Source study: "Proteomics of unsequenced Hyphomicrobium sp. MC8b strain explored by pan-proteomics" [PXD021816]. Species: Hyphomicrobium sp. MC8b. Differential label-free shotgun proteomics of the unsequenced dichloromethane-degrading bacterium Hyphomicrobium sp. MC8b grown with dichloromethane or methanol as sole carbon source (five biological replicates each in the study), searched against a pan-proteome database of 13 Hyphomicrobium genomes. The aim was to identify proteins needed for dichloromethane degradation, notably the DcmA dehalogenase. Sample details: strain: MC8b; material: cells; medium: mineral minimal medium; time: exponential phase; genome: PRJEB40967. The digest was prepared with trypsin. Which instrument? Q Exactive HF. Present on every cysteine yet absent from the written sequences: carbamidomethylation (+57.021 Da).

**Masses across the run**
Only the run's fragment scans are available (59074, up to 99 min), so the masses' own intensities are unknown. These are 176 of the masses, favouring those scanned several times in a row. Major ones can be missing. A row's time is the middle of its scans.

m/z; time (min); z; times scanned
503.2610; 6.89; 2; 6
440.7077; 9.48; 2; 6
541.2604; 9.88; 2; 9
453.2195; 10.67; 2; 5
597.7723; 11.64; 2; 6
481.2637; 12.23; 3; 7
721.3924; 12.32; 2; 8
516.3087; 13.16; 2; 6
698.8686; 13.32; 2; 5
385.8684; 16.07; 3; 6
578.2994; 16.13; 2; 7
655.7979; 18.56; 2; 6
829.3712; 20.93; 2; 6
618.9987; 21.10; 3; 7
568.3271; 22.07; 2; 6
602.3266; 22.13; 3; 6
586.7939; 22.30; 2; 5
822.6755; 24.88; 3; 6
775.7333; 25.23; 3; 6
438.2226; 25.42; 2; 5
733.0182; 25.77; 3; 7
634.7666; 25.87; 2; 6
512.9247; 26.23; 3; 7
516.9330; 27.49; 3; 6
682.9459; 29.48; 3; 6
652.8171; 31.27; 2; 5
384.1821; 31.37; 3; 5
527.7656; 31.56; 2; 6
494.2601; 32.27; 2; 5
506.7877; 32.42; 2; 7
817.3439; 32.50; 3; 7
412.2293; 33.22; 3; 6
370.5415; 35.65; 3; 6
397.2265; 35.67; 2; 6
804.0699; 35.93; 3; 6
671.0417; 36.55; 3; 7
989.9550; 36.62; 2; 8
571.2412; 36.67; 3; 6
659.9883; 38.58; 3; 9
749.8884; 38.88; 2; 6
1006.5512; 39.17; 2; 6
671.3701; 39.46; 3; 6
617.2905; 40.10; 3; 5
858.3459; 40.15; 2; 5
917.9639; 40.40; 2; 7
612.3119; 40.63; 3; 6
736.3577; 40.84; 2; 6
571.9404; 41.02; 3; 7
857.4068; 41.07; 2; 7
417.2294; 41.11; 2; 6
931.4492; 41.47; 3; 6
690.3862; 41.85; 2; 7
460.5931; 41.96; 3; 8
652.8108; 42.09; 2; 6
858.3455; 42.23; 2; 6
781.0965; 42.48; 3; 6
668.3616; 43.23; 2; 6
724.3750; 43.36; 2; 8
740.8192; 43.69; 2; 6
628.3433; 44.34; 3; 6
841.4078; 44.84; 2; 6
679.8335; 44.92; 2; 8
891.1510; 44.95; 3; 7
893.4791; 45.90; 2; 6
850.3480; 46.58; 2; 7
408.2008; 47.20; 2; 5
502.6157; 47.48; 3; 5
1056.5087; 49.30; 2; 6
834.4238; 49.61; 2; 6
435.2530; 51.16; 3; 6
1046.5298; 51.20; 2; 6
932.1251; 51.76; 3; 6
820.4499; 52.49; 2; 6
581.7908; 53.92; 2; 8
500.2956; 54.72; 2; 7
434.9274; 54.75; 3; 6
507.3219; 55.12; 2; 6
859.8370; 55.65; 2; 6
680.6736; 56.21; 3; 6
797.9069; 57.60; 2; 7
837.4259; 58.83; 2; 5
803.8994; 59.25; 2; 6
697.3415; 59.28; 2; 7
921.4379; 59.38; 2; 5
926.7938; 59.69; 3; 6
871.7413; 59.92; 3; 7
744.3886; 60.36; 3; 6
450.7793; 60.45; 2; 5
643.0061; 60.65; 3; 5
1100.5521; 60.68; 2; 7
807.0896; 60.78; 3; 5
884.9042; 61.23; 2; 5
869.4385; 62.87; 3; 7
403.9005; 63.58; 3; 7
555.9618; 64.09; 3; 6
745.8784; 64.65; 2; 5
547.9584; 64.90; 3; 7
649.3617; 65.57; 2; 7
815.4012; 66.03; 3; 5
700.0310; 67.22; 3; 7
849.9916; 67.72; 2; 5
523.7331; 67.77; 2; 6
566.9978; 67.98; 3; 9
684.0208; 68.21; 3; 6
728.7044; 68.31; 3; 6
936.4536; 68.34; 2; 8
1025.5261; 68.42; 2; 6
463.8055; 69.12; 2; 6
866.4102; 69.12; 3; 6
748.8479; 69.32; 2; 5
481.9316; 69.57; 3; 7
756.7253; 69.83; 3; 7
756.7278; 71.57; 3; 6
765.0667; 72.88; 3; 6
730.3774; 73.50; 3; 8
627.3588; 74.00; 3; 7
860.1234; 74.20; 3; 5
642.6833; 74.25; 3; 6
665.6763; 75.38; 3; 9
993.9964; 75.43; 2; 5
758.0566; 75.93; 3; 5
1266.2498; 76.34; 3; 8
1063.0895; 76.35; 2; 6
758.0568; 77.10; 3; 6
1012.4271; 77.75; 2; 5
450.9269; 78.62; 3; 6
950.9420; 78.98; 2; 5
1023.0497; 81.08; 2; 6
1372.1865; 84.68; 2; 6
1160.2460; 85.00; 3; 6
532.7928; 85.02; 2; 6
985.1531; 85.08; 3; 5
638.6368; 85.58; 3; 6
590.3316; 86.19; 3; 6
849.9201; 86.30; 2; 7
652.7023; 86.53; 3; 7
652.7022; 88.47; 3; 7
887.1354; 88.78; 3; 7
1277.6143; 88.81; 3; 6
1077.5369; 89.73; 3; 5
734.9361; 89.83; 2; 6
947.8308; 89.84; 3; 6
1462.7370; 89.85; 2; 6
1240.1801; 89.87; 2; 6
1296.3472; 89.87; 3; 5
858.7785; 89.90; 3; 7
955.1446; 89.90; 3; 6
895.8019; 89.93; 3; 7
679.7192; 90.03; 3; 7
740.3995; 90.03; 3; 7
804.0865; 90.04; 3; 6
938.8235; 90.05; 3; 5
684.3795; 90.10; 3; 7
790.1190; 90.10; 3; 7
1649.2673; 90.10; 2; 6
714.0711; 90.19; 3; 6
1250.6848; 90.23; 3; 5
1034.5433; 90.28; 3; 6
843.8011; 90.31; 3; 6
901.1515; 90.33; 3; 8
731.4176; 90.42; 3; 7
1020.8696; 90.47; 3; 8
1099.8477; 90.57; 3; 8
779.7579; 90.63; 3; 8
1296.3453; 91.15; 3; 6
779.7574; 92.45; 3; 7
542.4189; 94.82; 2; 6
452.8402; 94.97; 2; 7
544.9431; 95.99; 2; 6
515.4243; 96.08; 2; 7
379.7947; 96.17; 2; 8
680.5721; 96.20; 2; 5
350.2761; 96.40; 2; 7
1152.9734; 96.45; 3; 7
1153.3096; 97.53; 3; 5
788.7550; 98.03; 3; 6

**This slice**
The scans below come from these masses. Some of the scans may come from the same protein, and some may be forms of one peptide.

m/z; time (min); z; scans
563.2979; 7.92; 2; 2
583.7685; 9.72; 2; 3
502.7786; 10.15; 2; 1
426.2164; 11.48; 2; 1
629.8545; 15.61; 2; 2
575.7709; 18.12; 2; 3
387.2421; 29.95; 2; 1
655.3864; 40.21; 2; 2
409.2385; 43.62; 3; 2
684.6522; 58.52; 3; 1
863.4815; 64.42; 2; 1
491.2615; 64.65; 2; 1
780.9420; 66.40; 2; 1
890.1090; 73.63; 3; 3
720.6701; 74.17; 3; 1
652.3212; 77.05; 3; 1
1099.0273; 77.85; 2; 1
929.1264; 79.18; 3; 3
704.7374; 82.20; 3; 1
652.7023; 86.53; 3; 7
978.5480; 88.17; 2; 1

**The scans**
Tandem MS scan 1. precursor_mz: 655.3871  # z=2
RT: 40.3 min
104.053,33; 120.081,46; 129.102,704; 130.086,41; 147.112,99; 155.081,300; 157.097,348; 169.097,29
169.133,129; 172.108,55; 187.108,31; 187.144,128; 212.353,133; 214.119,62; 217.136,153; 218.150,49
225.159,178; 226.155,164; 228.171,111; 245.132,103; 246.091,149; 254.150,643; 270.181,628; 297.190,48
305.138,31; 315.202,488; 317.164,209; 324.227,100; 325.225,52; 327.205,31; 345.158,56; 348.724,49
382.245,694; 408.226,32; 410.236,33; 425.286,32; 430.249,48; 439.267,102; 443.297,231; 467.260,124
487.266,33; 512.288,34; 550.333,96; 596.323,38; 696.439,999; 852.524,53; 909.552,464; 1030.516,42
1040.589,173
Fragment annotation: no ion series assigned
Sequences that fit: unidentified

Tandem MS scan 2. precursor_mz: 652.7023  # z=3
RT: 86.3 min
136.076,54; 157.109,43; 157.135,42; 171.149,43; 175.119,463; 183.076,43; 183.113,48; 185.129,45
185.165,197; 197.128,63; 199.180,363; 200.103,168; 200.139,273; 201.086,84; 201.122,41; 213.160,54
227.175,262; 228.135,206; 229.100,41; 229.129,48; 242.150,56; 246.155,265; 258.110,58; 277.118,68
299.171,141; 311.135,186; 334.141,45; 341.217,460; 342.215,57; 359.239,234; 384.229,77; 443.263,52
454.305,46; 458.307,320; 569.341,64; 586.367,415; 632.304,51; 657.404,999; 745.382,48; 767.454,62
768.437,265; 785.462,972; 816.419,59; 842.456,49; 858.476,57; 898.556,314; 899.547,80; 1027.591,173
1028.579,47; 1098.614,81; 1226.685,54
Fragment annotation:
175.119: y1
246.155: y2
359.239: y3
458.307: y4
586.367: y5
657.404: y6
785.462: y7
1027.591: y9
1098.614: y10
1226.685: y12
227.175: b2
341.217: b3
454.305: b4
858.476: b8
157.109: y1-H2O
229.129: y2-NH3
342.215: y3-NH3
569.341: y5-NH3
768.437: y7-NH3
199.180: a2
157.135: int(IA-CO)
183.076: int(AE-H2O)
185.129: int(IA)
185.165: int(VI-CO)
200.103: int(QA)
200.139: int(LN-CO)
201.086: int(AE)
213.160: int(VI)
228.135: int(LN)
242.150: int(IQ)
258.110: int(EGA)
277.118: int(FE)
299.171: int(AQV)
334.141: int(FEG)
Sequences that fit:
  ILNIFEGAAEIQAQVIAR, probability 0.99
Protein: Acyl-CoA dehydrogenase domain-containing protein (HYPDE_23628, N0B796, Hyphomicrobium denitrificans)

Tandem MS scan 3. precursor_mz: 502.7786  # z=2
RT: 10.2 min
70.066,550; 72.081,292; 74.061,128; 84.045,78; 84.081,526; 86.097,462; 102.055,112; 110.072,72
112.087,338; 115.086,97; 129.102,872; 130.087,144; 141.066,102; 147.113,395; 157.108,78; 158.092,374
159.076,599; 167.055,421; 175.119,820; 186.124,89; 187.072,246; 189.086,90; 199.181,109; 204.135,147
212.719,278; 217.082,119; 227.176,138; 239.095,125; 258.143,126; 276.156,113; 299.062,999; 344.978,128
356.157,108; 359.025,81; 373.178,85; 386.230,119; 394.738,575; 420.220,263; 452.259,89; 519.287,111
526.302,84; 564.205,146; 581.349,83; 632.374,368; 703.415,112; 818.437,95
Fragment annotation:
175.119: y1
420.220: y4
519.287: y5
632.374: y6
394.738: y7++
452.259: y8++
217.082: b2
373.178: b3
157.108: y1-H2O
158.092: y1-NH3
386.230: y7-NH3++
356.157: b3-NH3
74.061: a1
189.086: a2
72.081: immonium V
86.097: immonium L/I
112.087: immonium R-NH3
Sequences that fit:
  TDRLVSSAR, probability 0.99
Protein: Holliday junction branch migration complex subunit RuvB (ruvB, A0A1I7MZH9, Hyphomicrobium facile)

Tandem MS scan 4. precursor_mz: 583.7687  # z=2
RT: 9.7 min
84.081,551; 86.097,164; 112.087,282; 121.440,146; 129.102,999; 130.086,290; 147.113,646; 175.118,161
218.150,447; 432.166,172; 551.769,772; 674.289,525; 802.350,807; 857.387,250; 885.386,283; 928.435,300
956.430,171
Fragment annotation:
147.113: y1
218.150: y2
432.166: b3
674.289: b5
802.350: b7
129.102: y1-H2O
130.086: y1-NH3
885.386: b8-CH4SO
956.430: b9-CH4SO
551.769: precursor-CH4SO++
84.081: immonium K-NH3
86.097: immonium L/I
112.087: immonium R-NH3
Sequences that fit:
  RCDLEAGM[Oxidation]AK, probability 0.99
Protein: Acyl-CoA dehydrogenase domain-containing protein (HYPDE_23628, N0B796, Hyphomicrobium denitrificans)

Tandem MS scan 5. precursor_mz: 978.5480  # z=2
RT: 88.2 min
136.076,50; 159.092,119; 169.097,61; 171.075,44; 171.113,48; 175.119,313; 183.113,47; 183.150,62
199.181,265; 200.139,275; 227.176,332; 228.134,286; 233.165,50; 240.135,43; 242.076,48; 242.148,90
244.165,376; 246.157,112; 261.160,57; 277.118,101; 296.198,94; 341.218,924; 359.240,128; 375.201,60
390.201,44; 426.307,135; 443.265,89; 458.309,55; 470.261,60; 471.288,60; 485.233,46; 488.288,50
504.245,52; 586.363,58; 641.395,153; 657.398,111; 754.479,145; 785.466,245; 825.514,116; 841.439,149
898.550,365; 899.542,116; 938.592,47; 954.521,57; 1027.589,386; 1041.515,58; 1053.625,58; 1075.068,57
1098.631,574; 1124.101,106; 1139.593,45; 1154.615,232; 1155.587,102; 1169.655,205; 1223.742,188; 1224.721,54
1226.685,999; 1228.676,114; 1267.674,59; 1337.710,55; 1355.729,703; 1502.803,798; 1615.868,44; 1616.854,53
Same neutral mass as scan 2, in a different charge state, but 2 min later. The peaks in common include that scan's y3, y4, y5, y6, y7, y9, y10 and y12.
Fragment annotation:
175.119: y1
246.157: y2
359.240: y3
458.309: y4
586.363: y5
657.398: y6
785.466: y7
898.550: y8
1027.589: y9
1098.631: y10
1169.655: y11
1226.685: y12
1355.729: y13
1502.803: y14
1615.868: y15
227.176: b2
341.218: b3
1337.710: y13-H2O
841.439: b8-NH3
1041.515: b10-NH3
1154.615: b11-NH3
199.181: a2
200.139: int(LN-CO)
228.134: int(LN)
233.165: int(IF-CO)
242.148: int(IQ)
261.160: int(IF)
277.118: int(FE)
375.201: int(NIF)
390.201: int(IFE)
488.288: int(LNIF)
504.245: int(NIFE)
Sequences that fit:
  ILNIFEGAAEIQAQVIAR, probability 0.99
Protein: Acyl-CoA dehydrogenase domain-containing protein (HYPDE_23628, N0B796, Hyphomicrobium denitrificans)

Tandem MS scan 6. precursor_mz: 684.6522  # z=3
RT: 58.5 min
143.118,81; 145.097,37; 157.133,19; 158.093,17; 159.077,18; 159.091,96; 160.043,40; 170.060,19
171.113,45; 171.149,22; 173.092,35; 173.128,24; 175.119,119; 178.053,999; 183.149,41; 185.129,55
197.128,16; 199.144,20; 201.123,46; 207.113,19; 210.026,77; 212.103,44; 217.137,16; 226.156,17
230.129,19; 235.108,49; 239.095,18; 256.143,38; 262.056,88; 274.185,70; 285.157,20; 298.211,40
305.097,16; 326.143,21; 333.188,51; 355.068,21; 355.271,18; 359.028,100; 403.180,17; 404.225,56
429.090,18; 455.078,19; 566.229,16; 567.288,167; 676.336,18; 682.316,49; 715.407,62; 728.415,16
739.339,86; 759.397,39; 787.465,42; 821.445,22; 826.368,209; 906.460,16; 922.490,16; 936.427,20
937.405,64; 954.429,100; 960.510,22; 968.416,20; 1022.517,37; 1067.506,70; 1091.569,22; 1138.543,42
Fragment annotation:
175.119: y1
333.188: y3
404.225: y4
567.288: y5
682.316: y6
739.339: y7
826.368: y8
954.429: y9
201.123: b2
158.093: y1-NH3
937.405: y9-NH3
173.128: a2
326.143: int(PNN)
159.091: immonium W
Sequences that fit:
  LSADPNNWAQQSGDYAGTR picked at isotope +1, probability 0.85
Protein: PQQ-dependent dehydrogenase, methanol/ethanol family (SAMN04488557_3747, A0A1I7NV91, Hyphomicrobium facile)

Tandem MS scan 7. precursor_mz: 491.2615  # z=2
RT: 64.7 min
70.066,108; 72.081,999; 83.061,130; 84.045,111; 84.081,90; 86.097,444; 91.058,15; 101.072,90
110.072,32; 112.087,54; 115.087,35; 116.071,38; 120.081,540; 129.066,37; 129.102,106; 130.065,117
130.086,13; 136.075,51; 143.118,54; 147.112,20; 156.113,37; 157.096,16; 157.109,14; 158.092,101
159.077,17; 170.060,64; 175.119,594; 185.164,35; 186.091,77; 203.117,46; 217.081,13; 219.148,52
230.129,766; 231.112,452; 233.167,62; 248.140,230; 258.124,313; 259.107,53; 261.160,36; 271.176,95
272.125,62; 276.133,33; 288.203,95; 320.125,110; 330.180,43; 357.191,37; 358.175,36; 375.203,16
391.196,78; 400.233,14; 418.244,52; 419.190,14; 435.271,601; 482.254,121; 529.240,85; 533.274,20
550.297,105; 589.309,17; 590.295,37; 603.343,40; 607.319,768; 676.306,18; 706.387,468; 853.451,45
Fragment annotation:
175.119: y1
288.203: y2
435.271: y3
550.297: y4
607.319: y5
706.387: y6
853.451: y7
276.133: b2
375.203: b3
157.109: y1-H2O
158.092: y1-NH3
271.176: y2-NH3
418.244: y3-NH3
533.274: y4-NH3
589.309: y5-H2O
590.295: y5-NH3
258.124: b2-H2O
259.107: b2-NH3
357.191: b3-H2O
358.175: b3-NH3
529.240: b5-H2O
676.306: b6-H2O
101.072: a1
248.140: a2
482.254: precursor-H2O++
129.102: int(VG-CO)
157.096: int(VG)
233.167: int(FL-CO)
261.160: int(FL)
272.125: int(VGD)
320.125: int(GDF)
419.190: int(FVGD)
72.081: immonium V
84.045: immonium Q-NH3
86.097: immonium L/I
112.087: immonium R-NH3
120.081: immonium F
Sequences that fit:
  QFVGDFLR, probability 0.99

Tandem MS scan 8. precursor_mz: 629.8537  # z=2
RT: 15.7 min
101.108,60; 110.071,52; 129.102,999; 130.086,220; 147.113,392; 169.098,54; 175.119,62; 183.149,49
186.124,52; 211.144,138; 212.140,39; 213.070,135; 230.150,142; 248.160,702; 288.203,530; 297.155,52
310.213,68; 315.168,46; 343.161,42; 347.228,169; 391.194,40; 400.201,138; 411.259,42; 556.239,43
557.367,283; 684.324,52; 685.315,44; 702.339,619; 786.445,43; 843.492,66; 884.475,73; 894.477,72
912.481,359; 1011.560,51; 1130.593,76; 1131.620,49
Fragment annotation:
147.113: y1
248.160: y2
347.228: y3
557.367: y5
843.492: y9
1130.593: y12
186.124: b2
315.168: b3
702.339: b8
400.201: b9++
912.481: b10
129.102: y1-H2O
130.086: y1-NH3
230.150: y2-H2O
169.098: b2-NH3
297.155: b3-H2O
684.324: b8-H2O
685.315: b8-NH3
343.161: b8-NH3++
391.194: b9-H2O++
894.477: b10-H2O
101.108: a1
183.149: int(PL-CO)
211.144: int(PL)
310.213: int(PLV)
411.259: int(PLVT)
Sequences that fit:
  KGETGTGAPLVTK, probability 0.99
Protein: PQQ-dependent dehydrogenase, methanol/ethanol family (SAMN04488557_3747, A0A1I7NV91, Hyphomicrobium facile)

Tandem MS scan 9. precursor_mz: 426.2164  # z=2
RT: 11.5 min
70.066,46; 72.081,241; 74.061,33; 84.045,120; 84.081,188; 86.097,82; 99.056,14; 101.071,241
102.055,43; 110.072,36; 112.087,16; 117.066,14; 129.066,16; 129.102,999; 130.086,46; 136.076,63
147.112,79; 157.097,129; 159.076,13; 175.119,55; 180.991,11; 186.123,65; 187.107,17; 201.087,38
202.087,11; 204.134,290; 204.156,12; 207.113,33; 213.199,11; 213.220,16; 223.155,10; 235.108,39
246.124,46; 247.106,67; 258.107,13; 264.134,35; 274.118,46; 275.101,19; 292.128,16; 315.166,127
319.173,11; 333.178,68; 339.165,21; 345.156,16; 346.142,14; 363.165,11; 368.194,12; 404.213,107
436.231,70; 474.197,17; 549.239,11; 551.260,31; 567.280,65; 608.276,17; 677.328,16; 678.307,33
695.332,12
Fragment annotation:
147.112: y1
204.134: y2
333.178: y3
404.213: y4
567.280: y5
695.332: y6
157.097: b2
130.086: y1-NH3
186.123: y2-H2O
187.107: y2-NH3
315.166: y3-H2O
677.328: y6-H2O
678.307: y6-NH3
339.165: y6-H2O++
129.102: a2
201.087: int(AE)
207.113: int(YA-CO)
235.108: int(YA)
258.107: int(AEG)
264.134: int(QY-CO)
292.128: int(QY)
363.165: int(QYA)
72.081: immonium V
84.045: immonium E-H2O
84.081: immonium K-NH3
101.071: immonium Q
102.055: immonium E
136.076: immonium Y
Sequences that fit:
  GVQYAEGK, probability 0.99
Protein: PQQ-dependent dehydrogenase, methanol/ethanol family (SAMN04488557_3747, A0A1I7NV91, Hyphomicrobium facile)

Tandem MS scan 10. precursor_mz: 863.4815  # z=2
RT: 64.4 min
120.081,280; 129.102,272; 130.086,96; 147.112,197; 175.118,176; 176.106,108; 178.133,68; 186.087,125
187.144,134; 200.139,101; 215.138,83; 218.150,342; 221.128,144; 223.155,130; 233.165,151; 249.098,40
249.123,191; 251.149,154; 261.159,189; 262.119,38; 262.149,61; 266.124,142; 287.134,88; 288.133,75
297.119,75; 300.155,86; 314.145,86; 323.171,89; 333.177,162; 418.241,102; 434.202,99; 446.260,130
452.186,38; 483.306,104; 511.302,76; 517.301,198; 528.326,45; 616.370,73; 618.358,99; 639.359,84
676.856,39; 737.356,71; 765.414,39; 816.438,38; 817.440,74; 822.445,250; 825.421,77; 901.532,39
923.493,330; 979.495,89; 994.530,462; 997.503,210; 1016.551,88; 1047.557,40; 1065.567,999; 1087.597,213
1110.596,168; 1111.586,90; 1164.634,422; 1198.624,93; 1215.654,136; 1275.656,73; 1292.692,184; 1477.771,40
Fragment annotation:
147.112: y1
218.150: y2
333.177: y3
446.260: y4
517.301: y5
616.370: y6
901.532: y9
1016.551: y10
1087.597: y11
1215.654: y12
676.856: y13++
261.159: b2
511.302: b4
639.359: b5
825.421: b7
997.503: b9
1110.596: b10
129.102: y1-H2O
130.086: y1-NH3
200.139: y2-H2O
1198.624: y12-NH3
979.495: b9-H2O
233.165: a2
483.306: a4
300.155: int(ALD)
452.186: int(HQAD)
120.081: immonium F
Sequences that fit:
  IFLHQADTALVALDAK, probability 0.99
Protein: PQQ-dependent dehydrogenase, methanol/ethanol family (SAMN04488557_3747, A0A1I7NV91, Hyphomicrobium facile)

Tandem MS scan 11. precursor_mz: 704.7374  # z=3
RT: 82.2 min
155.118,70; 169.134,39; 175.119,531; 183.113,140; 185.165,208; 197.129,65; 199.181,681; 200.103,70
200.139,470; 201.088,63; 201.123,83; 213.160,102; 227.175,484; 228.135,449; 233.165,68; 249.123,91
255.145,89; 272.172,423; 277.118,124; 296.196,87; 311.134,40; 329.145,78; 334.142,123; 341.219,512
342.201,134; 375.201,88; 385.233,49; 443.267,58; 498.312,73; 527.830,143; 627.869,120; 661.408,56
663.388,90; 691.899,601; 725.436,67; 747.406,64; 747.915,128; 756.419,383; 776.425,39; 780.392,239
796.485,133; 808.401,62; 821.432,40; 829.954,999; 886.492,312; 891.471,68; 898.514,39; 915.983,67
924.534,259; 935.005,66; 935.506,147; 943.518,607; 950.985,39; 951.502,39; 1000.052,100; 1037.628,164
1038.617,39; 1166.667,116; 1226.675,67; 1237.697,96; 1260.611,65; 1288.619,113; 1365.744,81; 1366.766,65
Relative to scan 2, this peptide measures about 156.11 Da heavier. Recurring here: that scan's b2, b3 and y1.
Fragment annotation:
175.119: y1
527.830: y9++
627.869: y11++
663.388: y12++
691.899: y13++
756.419: y14++
829.954: y15++
886.492: y16++
943.518: y17++
1000.052: y18++
227.175: b2
341.219: b3
385.233: y3-NH3
498.312: y4-NH3
725.436: y6-NH3
796.485: y7-NH3
924.534: y8-NH3
1037.628: y9-NH3
1166.667: y10-NH3
1237.697: y11-NH3
935.005: y17-NH3++
199.181: a2
185.165: int(VI-CO)
200.103: int(QA)
200.139: int(LN-CO)
201.088: int(AE)
213.160: int(VI)
228.135: int(LN)
249.123: int(FE-CO)
277.118: int(FE)
329.145: int(EGAA)
334.142: int(FEG)
375.201: int(NIF)
Sequences that fit:
  ILNIFEGAAEIQAQVIARR, probability 0.99
Protein: Acyl-CoA dehydrogenase domain-containing protein (HYPDE_23628, N0B796, Hyphomicrobium denitrificans)

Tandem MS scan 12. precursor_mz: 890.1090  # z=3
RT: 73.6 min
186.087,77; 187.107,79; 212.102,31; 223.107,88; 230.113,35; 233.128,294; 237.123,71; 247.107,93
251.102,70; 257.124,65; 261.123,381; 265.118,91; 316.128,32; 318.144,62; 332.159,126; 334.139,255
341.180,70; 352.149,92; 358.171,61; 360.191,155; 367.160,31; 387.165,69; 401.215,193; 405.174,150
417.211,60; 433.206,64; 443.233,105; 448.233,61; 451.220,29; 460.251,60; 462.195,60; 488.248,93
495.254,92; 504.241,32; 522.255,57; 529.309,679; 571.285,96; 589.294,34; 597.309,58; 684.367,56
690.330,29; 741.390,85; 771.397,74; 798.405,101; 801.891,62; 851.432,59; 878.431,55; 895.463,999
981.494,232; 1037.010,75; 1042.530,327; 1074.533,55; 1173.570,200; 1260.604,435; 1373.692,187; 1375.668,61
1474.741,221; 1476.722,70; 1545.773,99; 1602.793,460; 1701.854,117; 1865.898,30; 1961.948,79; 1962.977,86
Fragment annotation:
529.309: y4
741.390: y6
798.405: y7
895.463: y8
448.233: y8++
1042.530: y9
1173.570: y10
1260.604: y11
1373.692: y12
1474.741: y13
1545.773: y14
1602.793: y15
801.891: y15++
1701.854: y16
851.432: y16++
1961.948: y18
981.494: y18++
187.107: b2
451.220: b4
522.255: b5
878.431: y8-NH3
1037.010: y19-NH3++
332.159: b3-H2O
433.206: b4-H2O
504.241: b5-H2O
186.087: int(GQ)
212.102: int(TAG-H2O)
223.107: int(SY-CO)
230.113: int(TAG)
233.128: int(PY-CO)
237.123: int(YT-CO)
247.107: int(YT-H2O)
251.102: int(SY)
257.124: int(AGQ)
261.123: int(PY)
265.118: int(YT)
334.139: int(SYT-H2O)
352.149: int(SYT)
358.171: int(TAGQ)
360.191: int(PYV)
367.160: int(PGPD)
417.211: int(PYVG)
488.248: int(QPYV)
589.294: int(PYVGAT)
Sequences that fit:
  VSYTAGQPYVGATLSMFPGPDEPKR, probability 0.99
Protein: PQQ-dependent dehydrogenase, methanol/ethanol family (SAMN04488557_3747, A0A1I7NV91, Hyphomicrobium facile)

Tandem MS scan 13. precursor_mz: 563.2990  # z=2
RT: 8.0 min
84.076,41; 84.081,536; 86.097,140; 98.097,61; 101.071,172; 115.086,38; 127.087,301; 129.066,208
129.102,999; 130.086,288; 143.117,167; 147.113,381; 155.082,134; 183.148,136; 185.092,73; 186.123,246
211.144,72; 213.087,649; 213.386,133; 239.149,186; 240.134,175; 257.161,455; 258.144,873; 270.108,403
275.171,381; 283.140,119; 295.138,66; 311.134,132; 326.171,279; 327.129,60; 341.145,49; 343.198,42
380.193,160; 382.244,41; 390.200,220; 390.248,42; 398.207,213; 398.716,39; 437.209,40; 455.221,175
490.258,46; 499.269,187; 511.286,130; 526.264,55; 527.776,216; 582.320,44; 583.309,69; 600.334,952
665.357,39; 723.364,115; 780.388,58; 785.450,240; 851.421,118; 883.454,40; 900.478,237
Fragment annotation:
147.113: y1
275.171: y2
390.200: y3
600.334: y5
785.450: y7
900.478: y8
499.269: y9++
527.776: y10++
129.066: b2
341.145: b4
526.264: b6
851.421: b9
129.102: y1-H2O
130.086: y1-NH3
257.161: y2-H2O
258.144: y2-NH3
582.320: y5-H2O
583.309: y5-NH3
883.454: y8-NH3
101.071: a2
127.087: int(GP-CO)
155.082: int(GP)
183.148: int(PI-CO)
185.092: int(PD-CO)
186.123: int(GK)
211.144: int(PI)
213.087: int(PD)
270.108: int(GPD)
326.171: int(PID)
327.129: int(GPDG)
84.081: immonium K-NH3
86.097: immonium L/I
Sequences that fit:
  AGPDGKPIDQK, probability 0.99
Protein: PQQ-dependent dehydrogenase, methanol/ethanol family (SAMN04488557_3747, A0A1I7NV91, Hyphomicrobium facile)

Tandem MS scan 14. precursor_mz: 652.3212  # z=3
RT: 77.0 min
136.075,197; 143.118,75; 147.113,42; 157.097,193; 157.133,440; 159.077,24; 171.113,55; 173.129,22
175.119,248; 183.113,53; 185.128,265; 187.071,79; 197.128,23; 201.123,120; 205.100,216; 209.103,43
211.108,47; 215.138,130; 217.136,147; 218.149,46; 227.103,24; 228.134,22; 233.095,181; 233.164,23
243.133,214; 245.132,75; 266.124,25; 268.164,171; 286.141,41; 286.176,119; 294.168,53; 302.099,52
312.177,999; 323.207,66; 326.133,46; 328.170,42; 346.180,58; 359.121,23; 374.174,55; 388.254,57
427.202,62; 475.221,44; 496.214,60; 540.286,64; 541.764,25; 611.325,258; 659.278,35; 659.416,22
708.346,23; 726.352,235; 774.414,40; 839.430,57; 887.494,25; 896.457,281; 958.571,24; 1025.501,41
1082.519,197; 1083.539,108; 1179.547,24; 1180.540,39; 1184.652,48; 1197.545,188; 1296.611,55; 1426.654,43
Fragment annotation:
175.119: y1
312.177: y2
427.202: y3
540.286: y4
611.325: y5
726.352: y6
839.430: y7
896.457: y8
1025.501: y9
1082.519: y10
541.764: y10++
1197.545: y11
1296.611: y12
185.128: b2
286.176: b3
294.168: y2-H2O
205.100: y3-H2O++
708.346: y6-H2O
1179.547: y11-H2O
268.164: b3-H2O
157.133: a2
143.118: int(GL-CO)
159.077: int(GE-CO)
171.113: int(GL)
187.071: int(GE)
197.128: int(LT-H2O)
215.138: int(LT)
217.136: int(ML-CO)
233.095: int(TM)
243.133: int(LE)
245.132: int(ML)
286.141: int(GLD)
302.099: int(DGE)
328.170: int(LTM-H2O)
346.180: int(LTM)
359.121: int(DGEG)
374.174: int(MLE)
475.221: int(TMLE)
Sequences that fit:
  ALTMLEVDGEGLDALDHR, probability 0.99
Protein: Holliday junction branch migration complex subunit RuvB (ruvB, A0A1I7MZH9, Hyphomicrobium facile)

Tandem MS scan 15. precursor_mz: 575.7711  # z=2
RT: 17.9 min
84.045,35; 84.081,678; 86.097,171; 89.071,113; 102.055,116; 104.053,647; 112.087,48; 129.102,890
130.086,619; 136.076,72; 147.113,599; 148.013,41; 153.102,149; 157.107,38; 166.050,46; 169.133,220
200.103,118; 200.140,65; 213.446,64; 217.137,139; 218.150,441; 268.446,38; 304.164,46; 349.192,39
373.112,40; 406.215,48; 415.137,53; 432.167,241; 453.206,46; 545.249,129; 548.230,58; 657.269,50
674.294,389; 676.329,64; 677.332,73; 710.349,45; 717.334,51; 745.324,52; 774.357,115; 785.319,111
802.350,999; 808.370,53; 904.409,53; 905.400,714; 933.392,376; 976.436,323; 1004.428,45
Compared with scan 4, the neutral mass is about 16.00 Da lighter. Recurring here: that scan's b3, b5, b7, y1 and y2.
Fragment annotation:
147.113: y1
218.150: y2
349.192: y3
406.215: y4
432.167: b3
545.249: b4
674.294: b5
745.324: b6
802.350: b7
933.392: b8
1004.428: b9
129.102: y1-H2O
130.086: y1-NH3
200.140: y2-H2O
415.137: b3-NH3
657.269: b5-NH3
785.319: b7-NH3
717.334: a6
774.357: a7
905.400: a8
976.436: a9
84.045: immonium E-H2O
84.081: immonium K-NH3
86.097: immonium L/I
102.055: immonium E
104.053: immonium M
112.087: immonium R-NH3
Sequences that fit:
  RCDLEAGMAK, probability 0.99
Protein: Acyl-CoA dehydrogenase domain-containing protein (HYPDE_23628, N0B796, Hyphomicrobium denitrificans)

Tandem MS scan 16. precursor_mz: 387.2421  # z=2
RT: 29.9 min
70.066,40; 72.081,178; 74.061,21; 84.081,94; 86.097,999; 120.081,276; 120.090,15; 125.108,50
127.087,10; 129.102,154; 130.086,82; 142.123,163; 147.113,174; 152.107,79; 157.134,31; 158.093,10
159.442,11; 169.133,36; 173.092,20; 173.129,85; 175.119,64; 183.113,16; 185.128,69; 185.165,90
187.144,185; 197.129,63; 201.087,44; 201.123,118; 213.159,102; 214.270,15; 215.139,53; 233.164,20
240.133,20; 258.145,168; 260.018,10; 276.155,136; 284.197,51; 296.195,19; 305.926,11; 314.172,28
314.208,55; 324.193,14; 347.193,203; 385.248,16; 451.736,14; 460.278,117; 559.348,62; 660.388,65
Fragment annotation:
147.113: y1
276.155: y2
347.193: y3
460.278: y4
559.348: y5
660.388: y6
215.139: b2
314.208: b3
129.102: y1-H2O
130.086: y1-NH3
258.145: y2-H2O
197.129: b2-H2O
296.195: b3-H2O
187.144: a2
157.134: int(LA-CO)
173.092: int(AE-CO)
173.129: int(TV-CO)
183.113: int(TV-H2O)
185.128: int(LA)
185.165: int(VL-CO)
201.087: int(AE)
201.123: int(TV)
213.159: int(VL)
284.197: int(VLA)
314.172: int(LAE)
385.248: int(TVLA)
72.081: immonium V
74.061: immonium T
84.081: immonium K-NH3
86.097: immonium L/I
Sequences that fit:
  LTVLAEK, probability 0.99
Protein: ATP synthase epsilon chain (atpC, N0BI79, Hyphomicrobium denitrificans)

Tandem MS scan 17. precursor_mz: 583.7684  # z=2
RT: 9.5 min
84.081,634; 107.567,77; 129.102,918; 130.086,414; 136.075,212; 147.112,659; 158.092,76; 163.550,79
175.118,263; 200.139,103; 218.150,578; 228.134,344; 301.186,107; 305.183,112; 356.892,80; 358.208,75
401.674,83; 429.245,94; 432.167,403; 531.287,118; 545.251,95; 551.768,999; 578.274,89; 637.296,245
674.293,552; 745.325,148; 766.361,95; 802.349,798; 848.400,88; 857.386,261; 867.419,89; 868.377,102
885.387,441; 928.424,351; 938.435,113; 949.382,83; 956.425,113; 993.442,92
Same precursor as scan 4 and at about the same time. The peaks in common include scan 4's b3, b5, b7, y1 and y2.
Fragment annotation:
147.112: y1
218.150: y2
432.167: b3
545.251: b4
674.293: b5
745.325: b6
802.349: b7
401.674: b7++
949.382: b8
129.102: y1-H2O
130.086: y1-NH3
200.139: y2-H2O
301.186: y3-CH4SO
358.208: y4-CH4SO
429.245: y5-CH4SO
885.387: b8-CH4SO
956.425: b9-CH4SO
551.768: precursor-CH4SO++
84.081: immonium K-NH3
Sequences that fit:
  RCDLEAGM[Oxidation]AK, probability 0.99
Protein: Acyl-CoA dehydrogenase domain-containing protein (HYPDE_23628, N0B796, Hyphomicrobium denitrificans)

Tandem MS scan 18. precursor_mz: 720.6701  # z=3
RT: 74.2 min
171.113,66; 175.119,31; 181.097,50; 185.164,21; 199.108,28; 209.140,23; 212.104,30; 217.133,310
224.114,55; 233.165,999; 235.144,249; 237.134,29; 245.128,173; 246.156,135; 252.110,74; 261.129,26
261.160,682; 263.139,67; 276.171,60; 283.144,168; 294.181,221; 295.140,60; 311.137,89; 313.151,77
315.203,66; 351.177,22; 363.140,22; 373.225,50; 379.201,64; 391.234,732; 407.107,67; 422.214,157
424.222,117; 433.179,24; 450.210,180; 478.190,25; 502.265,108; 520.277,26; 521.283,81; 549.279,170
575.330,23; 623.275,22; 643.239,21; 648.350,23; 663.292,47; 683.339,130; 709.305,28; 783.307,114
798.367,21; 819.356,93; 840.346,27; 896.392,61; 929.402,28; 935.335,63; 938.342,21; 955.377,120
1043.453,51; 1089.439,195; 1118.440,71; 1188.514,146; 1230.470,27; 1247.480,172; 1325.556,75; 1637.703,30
Fragment annotation:
294.181: y2
391.234: y3
520.277: y4
683.339: y5
798.367: y6
929.402: y7
1089.439: y8
1188.514: y9
1325.556: y10
663.292: y10++
1637.703: y13
819.356: y13++
261.160: b2
424.222: b3
276.171: y2-H2O
373.225: y3-H2O
502.265: y4-H2O
233.165: a2
171.113: int(PT-CO)
181.097: int(PT-H2O)
199.108: int(PT)
209.140: int(HV-CO)
217.133: int(PF-CO)
224.114: int(NH-CO)
235.144: int(YV-CO)
237.134: int(HV)
245.128: int(PF)
252.110: int(NH)
263.139: int(YV)
283.144: int(FY-CO)
295.140: int(PTN-H2O)
311.137: int(FY)
313.151: int(PTN)
351.177: int(NHV)
407.107: int(CMD)
450.210: int(PTNH)
549.279: int(PTNHV)
709.305: int(PTNHVC)
Sequences that fit:
  LFYVPTNHVCMDYEPFK, probability 0.99
Protein: PQQ-dependent dehydrogenase, methanol/ethanol family (SAMN04488557_3747, A0A1I7NV91, Hyphomicrobium facile)

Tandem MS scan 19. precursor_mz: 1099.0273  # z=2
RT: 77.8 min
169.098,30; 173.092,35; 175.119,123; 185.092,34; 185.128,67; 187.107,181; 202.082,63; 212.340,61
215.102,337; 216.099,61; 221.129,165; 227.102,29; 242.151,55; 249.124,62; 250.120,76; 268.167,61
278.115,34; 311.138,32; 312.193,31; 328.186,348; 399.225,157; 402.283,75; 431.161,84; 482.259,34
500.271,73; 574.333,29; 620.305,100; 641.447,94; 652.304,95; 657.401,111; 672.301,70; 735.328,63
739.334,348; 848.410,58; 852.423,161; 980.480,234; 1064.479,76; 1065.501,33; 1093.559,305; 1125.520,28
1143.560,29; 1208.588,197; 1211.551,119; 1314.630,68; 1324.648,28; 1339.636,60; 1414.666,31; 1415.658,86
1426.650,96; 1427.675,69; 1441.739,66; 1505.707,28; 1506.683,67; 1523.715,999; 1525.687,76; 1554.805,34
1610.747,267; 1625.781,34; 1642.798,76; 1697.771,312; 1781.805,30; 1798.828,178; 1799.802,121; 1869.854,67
Fragment annotation:
175.119: y1
652.304: y5
739.334: y6
852.423: y7
980.480: y8
1093.559: y9
1208.588: y10
1339.636: y11
1426.650: y12
1523.715: y13
1610.747: y14
1697.771: y15
1798.828: y16
1869.854: y17
215.102: b2
328.186: b3
399.225: b4
500.271: b5
1505.707: y13-H2O
1506.683: y13-NH3
1781.805: y16-NH3
482.259: b5-H2O
187.107: a2
173.092: int(AT)
185.092: int(SP)
185.128: int(IA)
202.082: int(SN)
242.151: int(IQ)
431.161: int(PSMD)
672.301: int(PSMDIQ)
Sequences that fit:
  DVIATSSPSMDIQISSNFER, probability 0.99

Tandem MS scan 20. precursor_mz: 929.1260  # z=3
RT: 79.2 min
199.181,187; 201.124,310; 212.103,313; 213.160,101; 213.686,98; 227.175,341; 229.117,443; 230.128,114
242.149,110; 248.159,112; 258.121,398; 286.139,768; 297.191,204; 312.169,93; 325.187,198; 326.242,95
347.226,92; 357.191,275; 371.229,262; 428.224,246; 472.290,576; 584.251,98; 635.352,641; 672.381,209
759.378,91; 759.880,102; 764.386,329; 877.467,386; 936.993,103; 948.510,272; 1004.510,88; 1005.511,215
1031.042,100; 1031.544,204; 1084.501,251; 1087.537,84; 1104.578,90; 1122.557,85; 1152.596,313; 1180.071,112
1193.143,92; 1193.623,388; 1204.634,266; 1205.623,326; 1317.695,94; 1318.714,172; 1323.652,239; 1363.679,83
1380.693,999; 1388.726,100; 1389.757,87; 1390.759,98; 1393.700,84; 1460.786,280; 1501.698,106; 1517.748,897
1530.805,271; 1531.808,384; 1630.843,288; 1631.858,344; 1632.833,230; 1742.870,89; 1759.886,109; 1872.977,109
Fragment annotation:
472.290: y4
635.352: y5
764.386: y6
877.467: y7
948.510: y8
1152.596: y10
1323.652: y12
1380.693: y13
1517.748: y14
759.378: y14++
1630.843: y15
1759.886: y16
1872.977: y17
936.993: y17++
1122.557: y21++
357.191: b3
428.224: b4
1363.679: y13-NH3
1742.870: y16-NH3
1501.698: b15-H2O
201.124: int(IS)
230.128: int(AW-CO)
258.121: int(AW)
759.880: y14++ iso1
1631.858: y15 iso1
Sequences that fit:
  VAWANADNALQ[Deamidated]IHGGNGFALEYPISR, probability 0.80
  VAWANADN[Deamidated]ALQIHGGNGFALEYPISR, probability 0.10
The fragments leave the site open.
Protein: Acyl-CoA dehydrogenase domain-containing protein (HYPDE_23628, N0B796, Hyphomicrobium denitrificans)

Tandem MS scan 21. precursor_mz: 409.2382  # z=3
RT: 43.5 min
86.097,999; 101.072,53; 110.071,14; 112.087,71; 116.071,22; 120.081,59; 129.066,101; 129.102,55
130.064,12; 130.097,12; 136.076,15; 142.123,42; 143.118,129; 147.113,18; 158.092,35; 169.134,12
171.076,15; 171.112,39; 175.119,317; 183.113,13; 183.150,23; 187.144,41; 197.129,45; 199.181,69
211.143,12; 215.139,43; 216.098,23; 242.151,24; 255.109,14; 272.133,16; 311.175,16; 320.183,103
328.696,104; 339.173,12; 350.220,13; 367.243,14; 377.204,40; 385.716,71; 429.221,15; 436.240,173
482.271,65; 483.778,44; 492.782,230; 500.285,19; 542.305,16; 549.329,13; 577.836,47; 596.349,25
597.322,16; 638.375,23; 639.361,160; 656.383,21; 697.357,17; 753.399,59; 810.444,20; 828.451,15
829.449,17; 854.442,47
Fragment annotation:
175.119: y1
656.383: y5
328.696: y5++
385.716: y6++
436.240: y7++
492.782: y8++
549.329: y9++
577.836: y10++
129.066: b2
242.151: b3
158.092: y1-NH3
272.133: y2-H2O
429.221: y3-NH3
542.305: y4-NH3
638.375: y5-H2O
639.361: y5-NH3
320.183: y5-NH3++
753.399: y6-NH3
377.204: y6-NH3++
854.442: y7-NH3
483.778: y8-H2O++
101.072: a2
143.118: int(GL-CO)
171.112: int(GL)
183.150: int(PL-CO)
187.144: int(LT-CO)
197.129: int(LT-H2O)
211.143: int(PL)
215.139: int(LT)
216.098: int(TN)
367.243: int(PLR)
482.271: int(PLRD)
86.097: immonium L/I
112.087: immonium R-NH3
Sequences that fit:
  AGLLTNPLRDR, probability 0.99
Protein: Holliday junction branch migration complex subunit RuvB (ruvB, A0A1I7MZH9, Hyphomicrobium facile)

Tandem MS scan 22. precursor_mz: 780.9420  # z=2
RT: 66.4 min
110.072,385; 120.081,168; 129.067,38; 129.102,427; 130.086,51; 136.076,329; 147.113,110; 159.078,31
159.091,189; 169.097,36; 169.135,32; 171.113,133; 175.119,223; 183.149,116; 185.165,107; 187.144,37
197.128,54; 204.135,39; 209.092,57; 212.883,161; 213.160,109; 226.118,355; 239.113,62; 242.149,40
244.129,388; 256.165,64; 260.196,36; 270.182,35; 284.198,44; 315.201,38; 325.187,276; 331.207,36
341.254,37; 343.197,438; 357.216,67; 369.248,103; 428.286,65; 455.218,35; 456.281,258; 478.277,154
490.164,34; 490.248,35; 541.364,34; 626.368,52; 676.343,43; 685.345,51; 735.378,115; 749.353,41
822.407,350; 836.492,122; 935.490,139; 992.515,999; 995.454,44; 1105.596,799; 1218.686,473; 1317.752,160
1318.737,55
Fragment annotation:
175.119: y1
331.207: y3
478.277: y4
735.378: y7
822.407: y8
935.490: y9
992.515: y10
1105.596: y11
1218.686: y12
1317.752: y13
244.129: b2
343.197: b3
456.281: b4
226.118: b2-H2O
325.187: b3-H2O
315.201: a3
428.286: a4
129.067: int(GA)
171.113: int(IG)
185.165: int(VI-CO)
213.160: int(VI)
284.198: int(IIG)
341.254: int(KVI)
120.081: immonium F
Sequences that fit:
  DKVIIGISGAEFGVR, probability 0.99
Protein: PQQ-dependent dehydrogenase, methanol/ethanol family (SAMN04488557_3747, A0A1I7NV91, Hyphomicrobium facile)

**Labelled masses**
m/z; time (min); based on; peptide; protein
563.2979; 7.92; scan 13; AGPDGKPIDQK; PQQ-dependent dehydrogenase, methanol/ethanol family (A0A1I7NV91)
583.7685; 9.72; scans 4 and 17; RCDLEAGM[Oxidation]AK; Acyl-CoA dehydrogenase domain-containing protein (N0B796)
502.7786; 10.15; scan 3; TDRLVSSAR; ruvB
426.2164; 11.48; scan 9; GVQYAEGK; PQQ-dependent dehydrogenase, methanol/ethanol family (A0A1I7NV91)
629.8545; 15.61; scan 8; KGETGTGAPLVTK; PQQ-dependent dehydrogenase, methanol/ethanol family (A0A1I7NV91)
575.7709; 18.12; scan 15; RCDLEAGMAK; Acyl-CoA dehydrogenase domain-containing protein (N0B796)
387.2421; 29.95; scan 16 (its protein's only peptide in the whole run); LTVLAEK; atpC (rests on one peptide)
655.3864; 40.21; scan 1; not assigned; -
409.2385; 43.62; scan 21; AGLLTNPLRDR; ruvB
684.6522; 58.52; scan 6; LSADPNNWAQQSGDYAGTR picked at isotope +1; PQQ-dependent dehydrogenase, methanol/ethanol family (A0A1I7NV91)
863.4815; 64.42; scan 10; IFLHQADTALVALDAK; PQQ-dependent dehydrogenase, methanol/ethanol family (A0A1I7NV91)
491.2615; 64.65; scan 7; QFVGDFLR; -
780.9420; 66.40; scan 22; DKVIIGISGAEFGVR; PQQ-dependent dehydrogenase, methanol/ethanol family (A0A1I7NV91)
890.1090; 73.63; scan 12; VSYTAGQPYVGATLSMFPGPDEPKR; PQQ-dependent dehydrogenase, methanol/ethanol family (A0A1I7NV91)
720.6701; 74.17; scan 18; LFYVPTNHVCMDYEPFK; PQQ-dependent dehydrogenase, methanol/ethanol family (A0A1I7NV91)
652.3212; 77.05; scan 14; ALTMLEVDGEGLDALDHR; ruvB
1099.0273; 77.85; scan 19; DVIATSSPSMDIQISSNFER; -
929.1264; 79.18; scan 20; VAWANADNALQ[Deamidated]IHGGNGFALEYPISR (site uncertain); Acyl-CoA dehydrogenase domain-containing protein (N0B796)
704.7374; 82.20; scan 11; ILNIFEGAAEIQAQVIARR; Acyl-CoA dehydrogenase domain-containing protein (N0B796)
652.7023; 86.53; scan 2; ILNIFEGAAEIQAQVIAR; Acyl-CoA dehydrogenase domain-containing protein (N0B796)
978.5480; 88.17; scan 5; ILNIFEGAAEIQAQVIAR; Acyl-CoA dehydrogenase domain-containing protein (N0B796)

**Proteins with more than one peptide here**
- Scans 2, 4, 5, 11, 15, 17 and 20: 4 peptides of Acyl-CoA dehydrogenase domain-containing protein (HYPDE_23628, N0B796, Hyphomicrobium denitrificans). These scans cover residues 488-497, 503-528 and 535-553 of its 559 residues.
- Scans 3, 14 and 21: 3 peptides of Holliday junction branch migration complex subunit RuvB (ruvB, A0A1I7MZH9, Hyphomicrobium facile). These scans cover residues 2-10, 161-171 and 247-264 of its 348 residues.
- Scans 6, 8, 9, 10, 12, 13, 18 and 22: 8 peptides of PQQ-dependent dehydrogenase, methanol/ethanol family (SAMN04488557_3747, A0A1I7NV91, Hyphomicrobium facile). These scans cover residues 29-47, 132-155, 170-197, 287-297 and 437-478 of its 608 residues.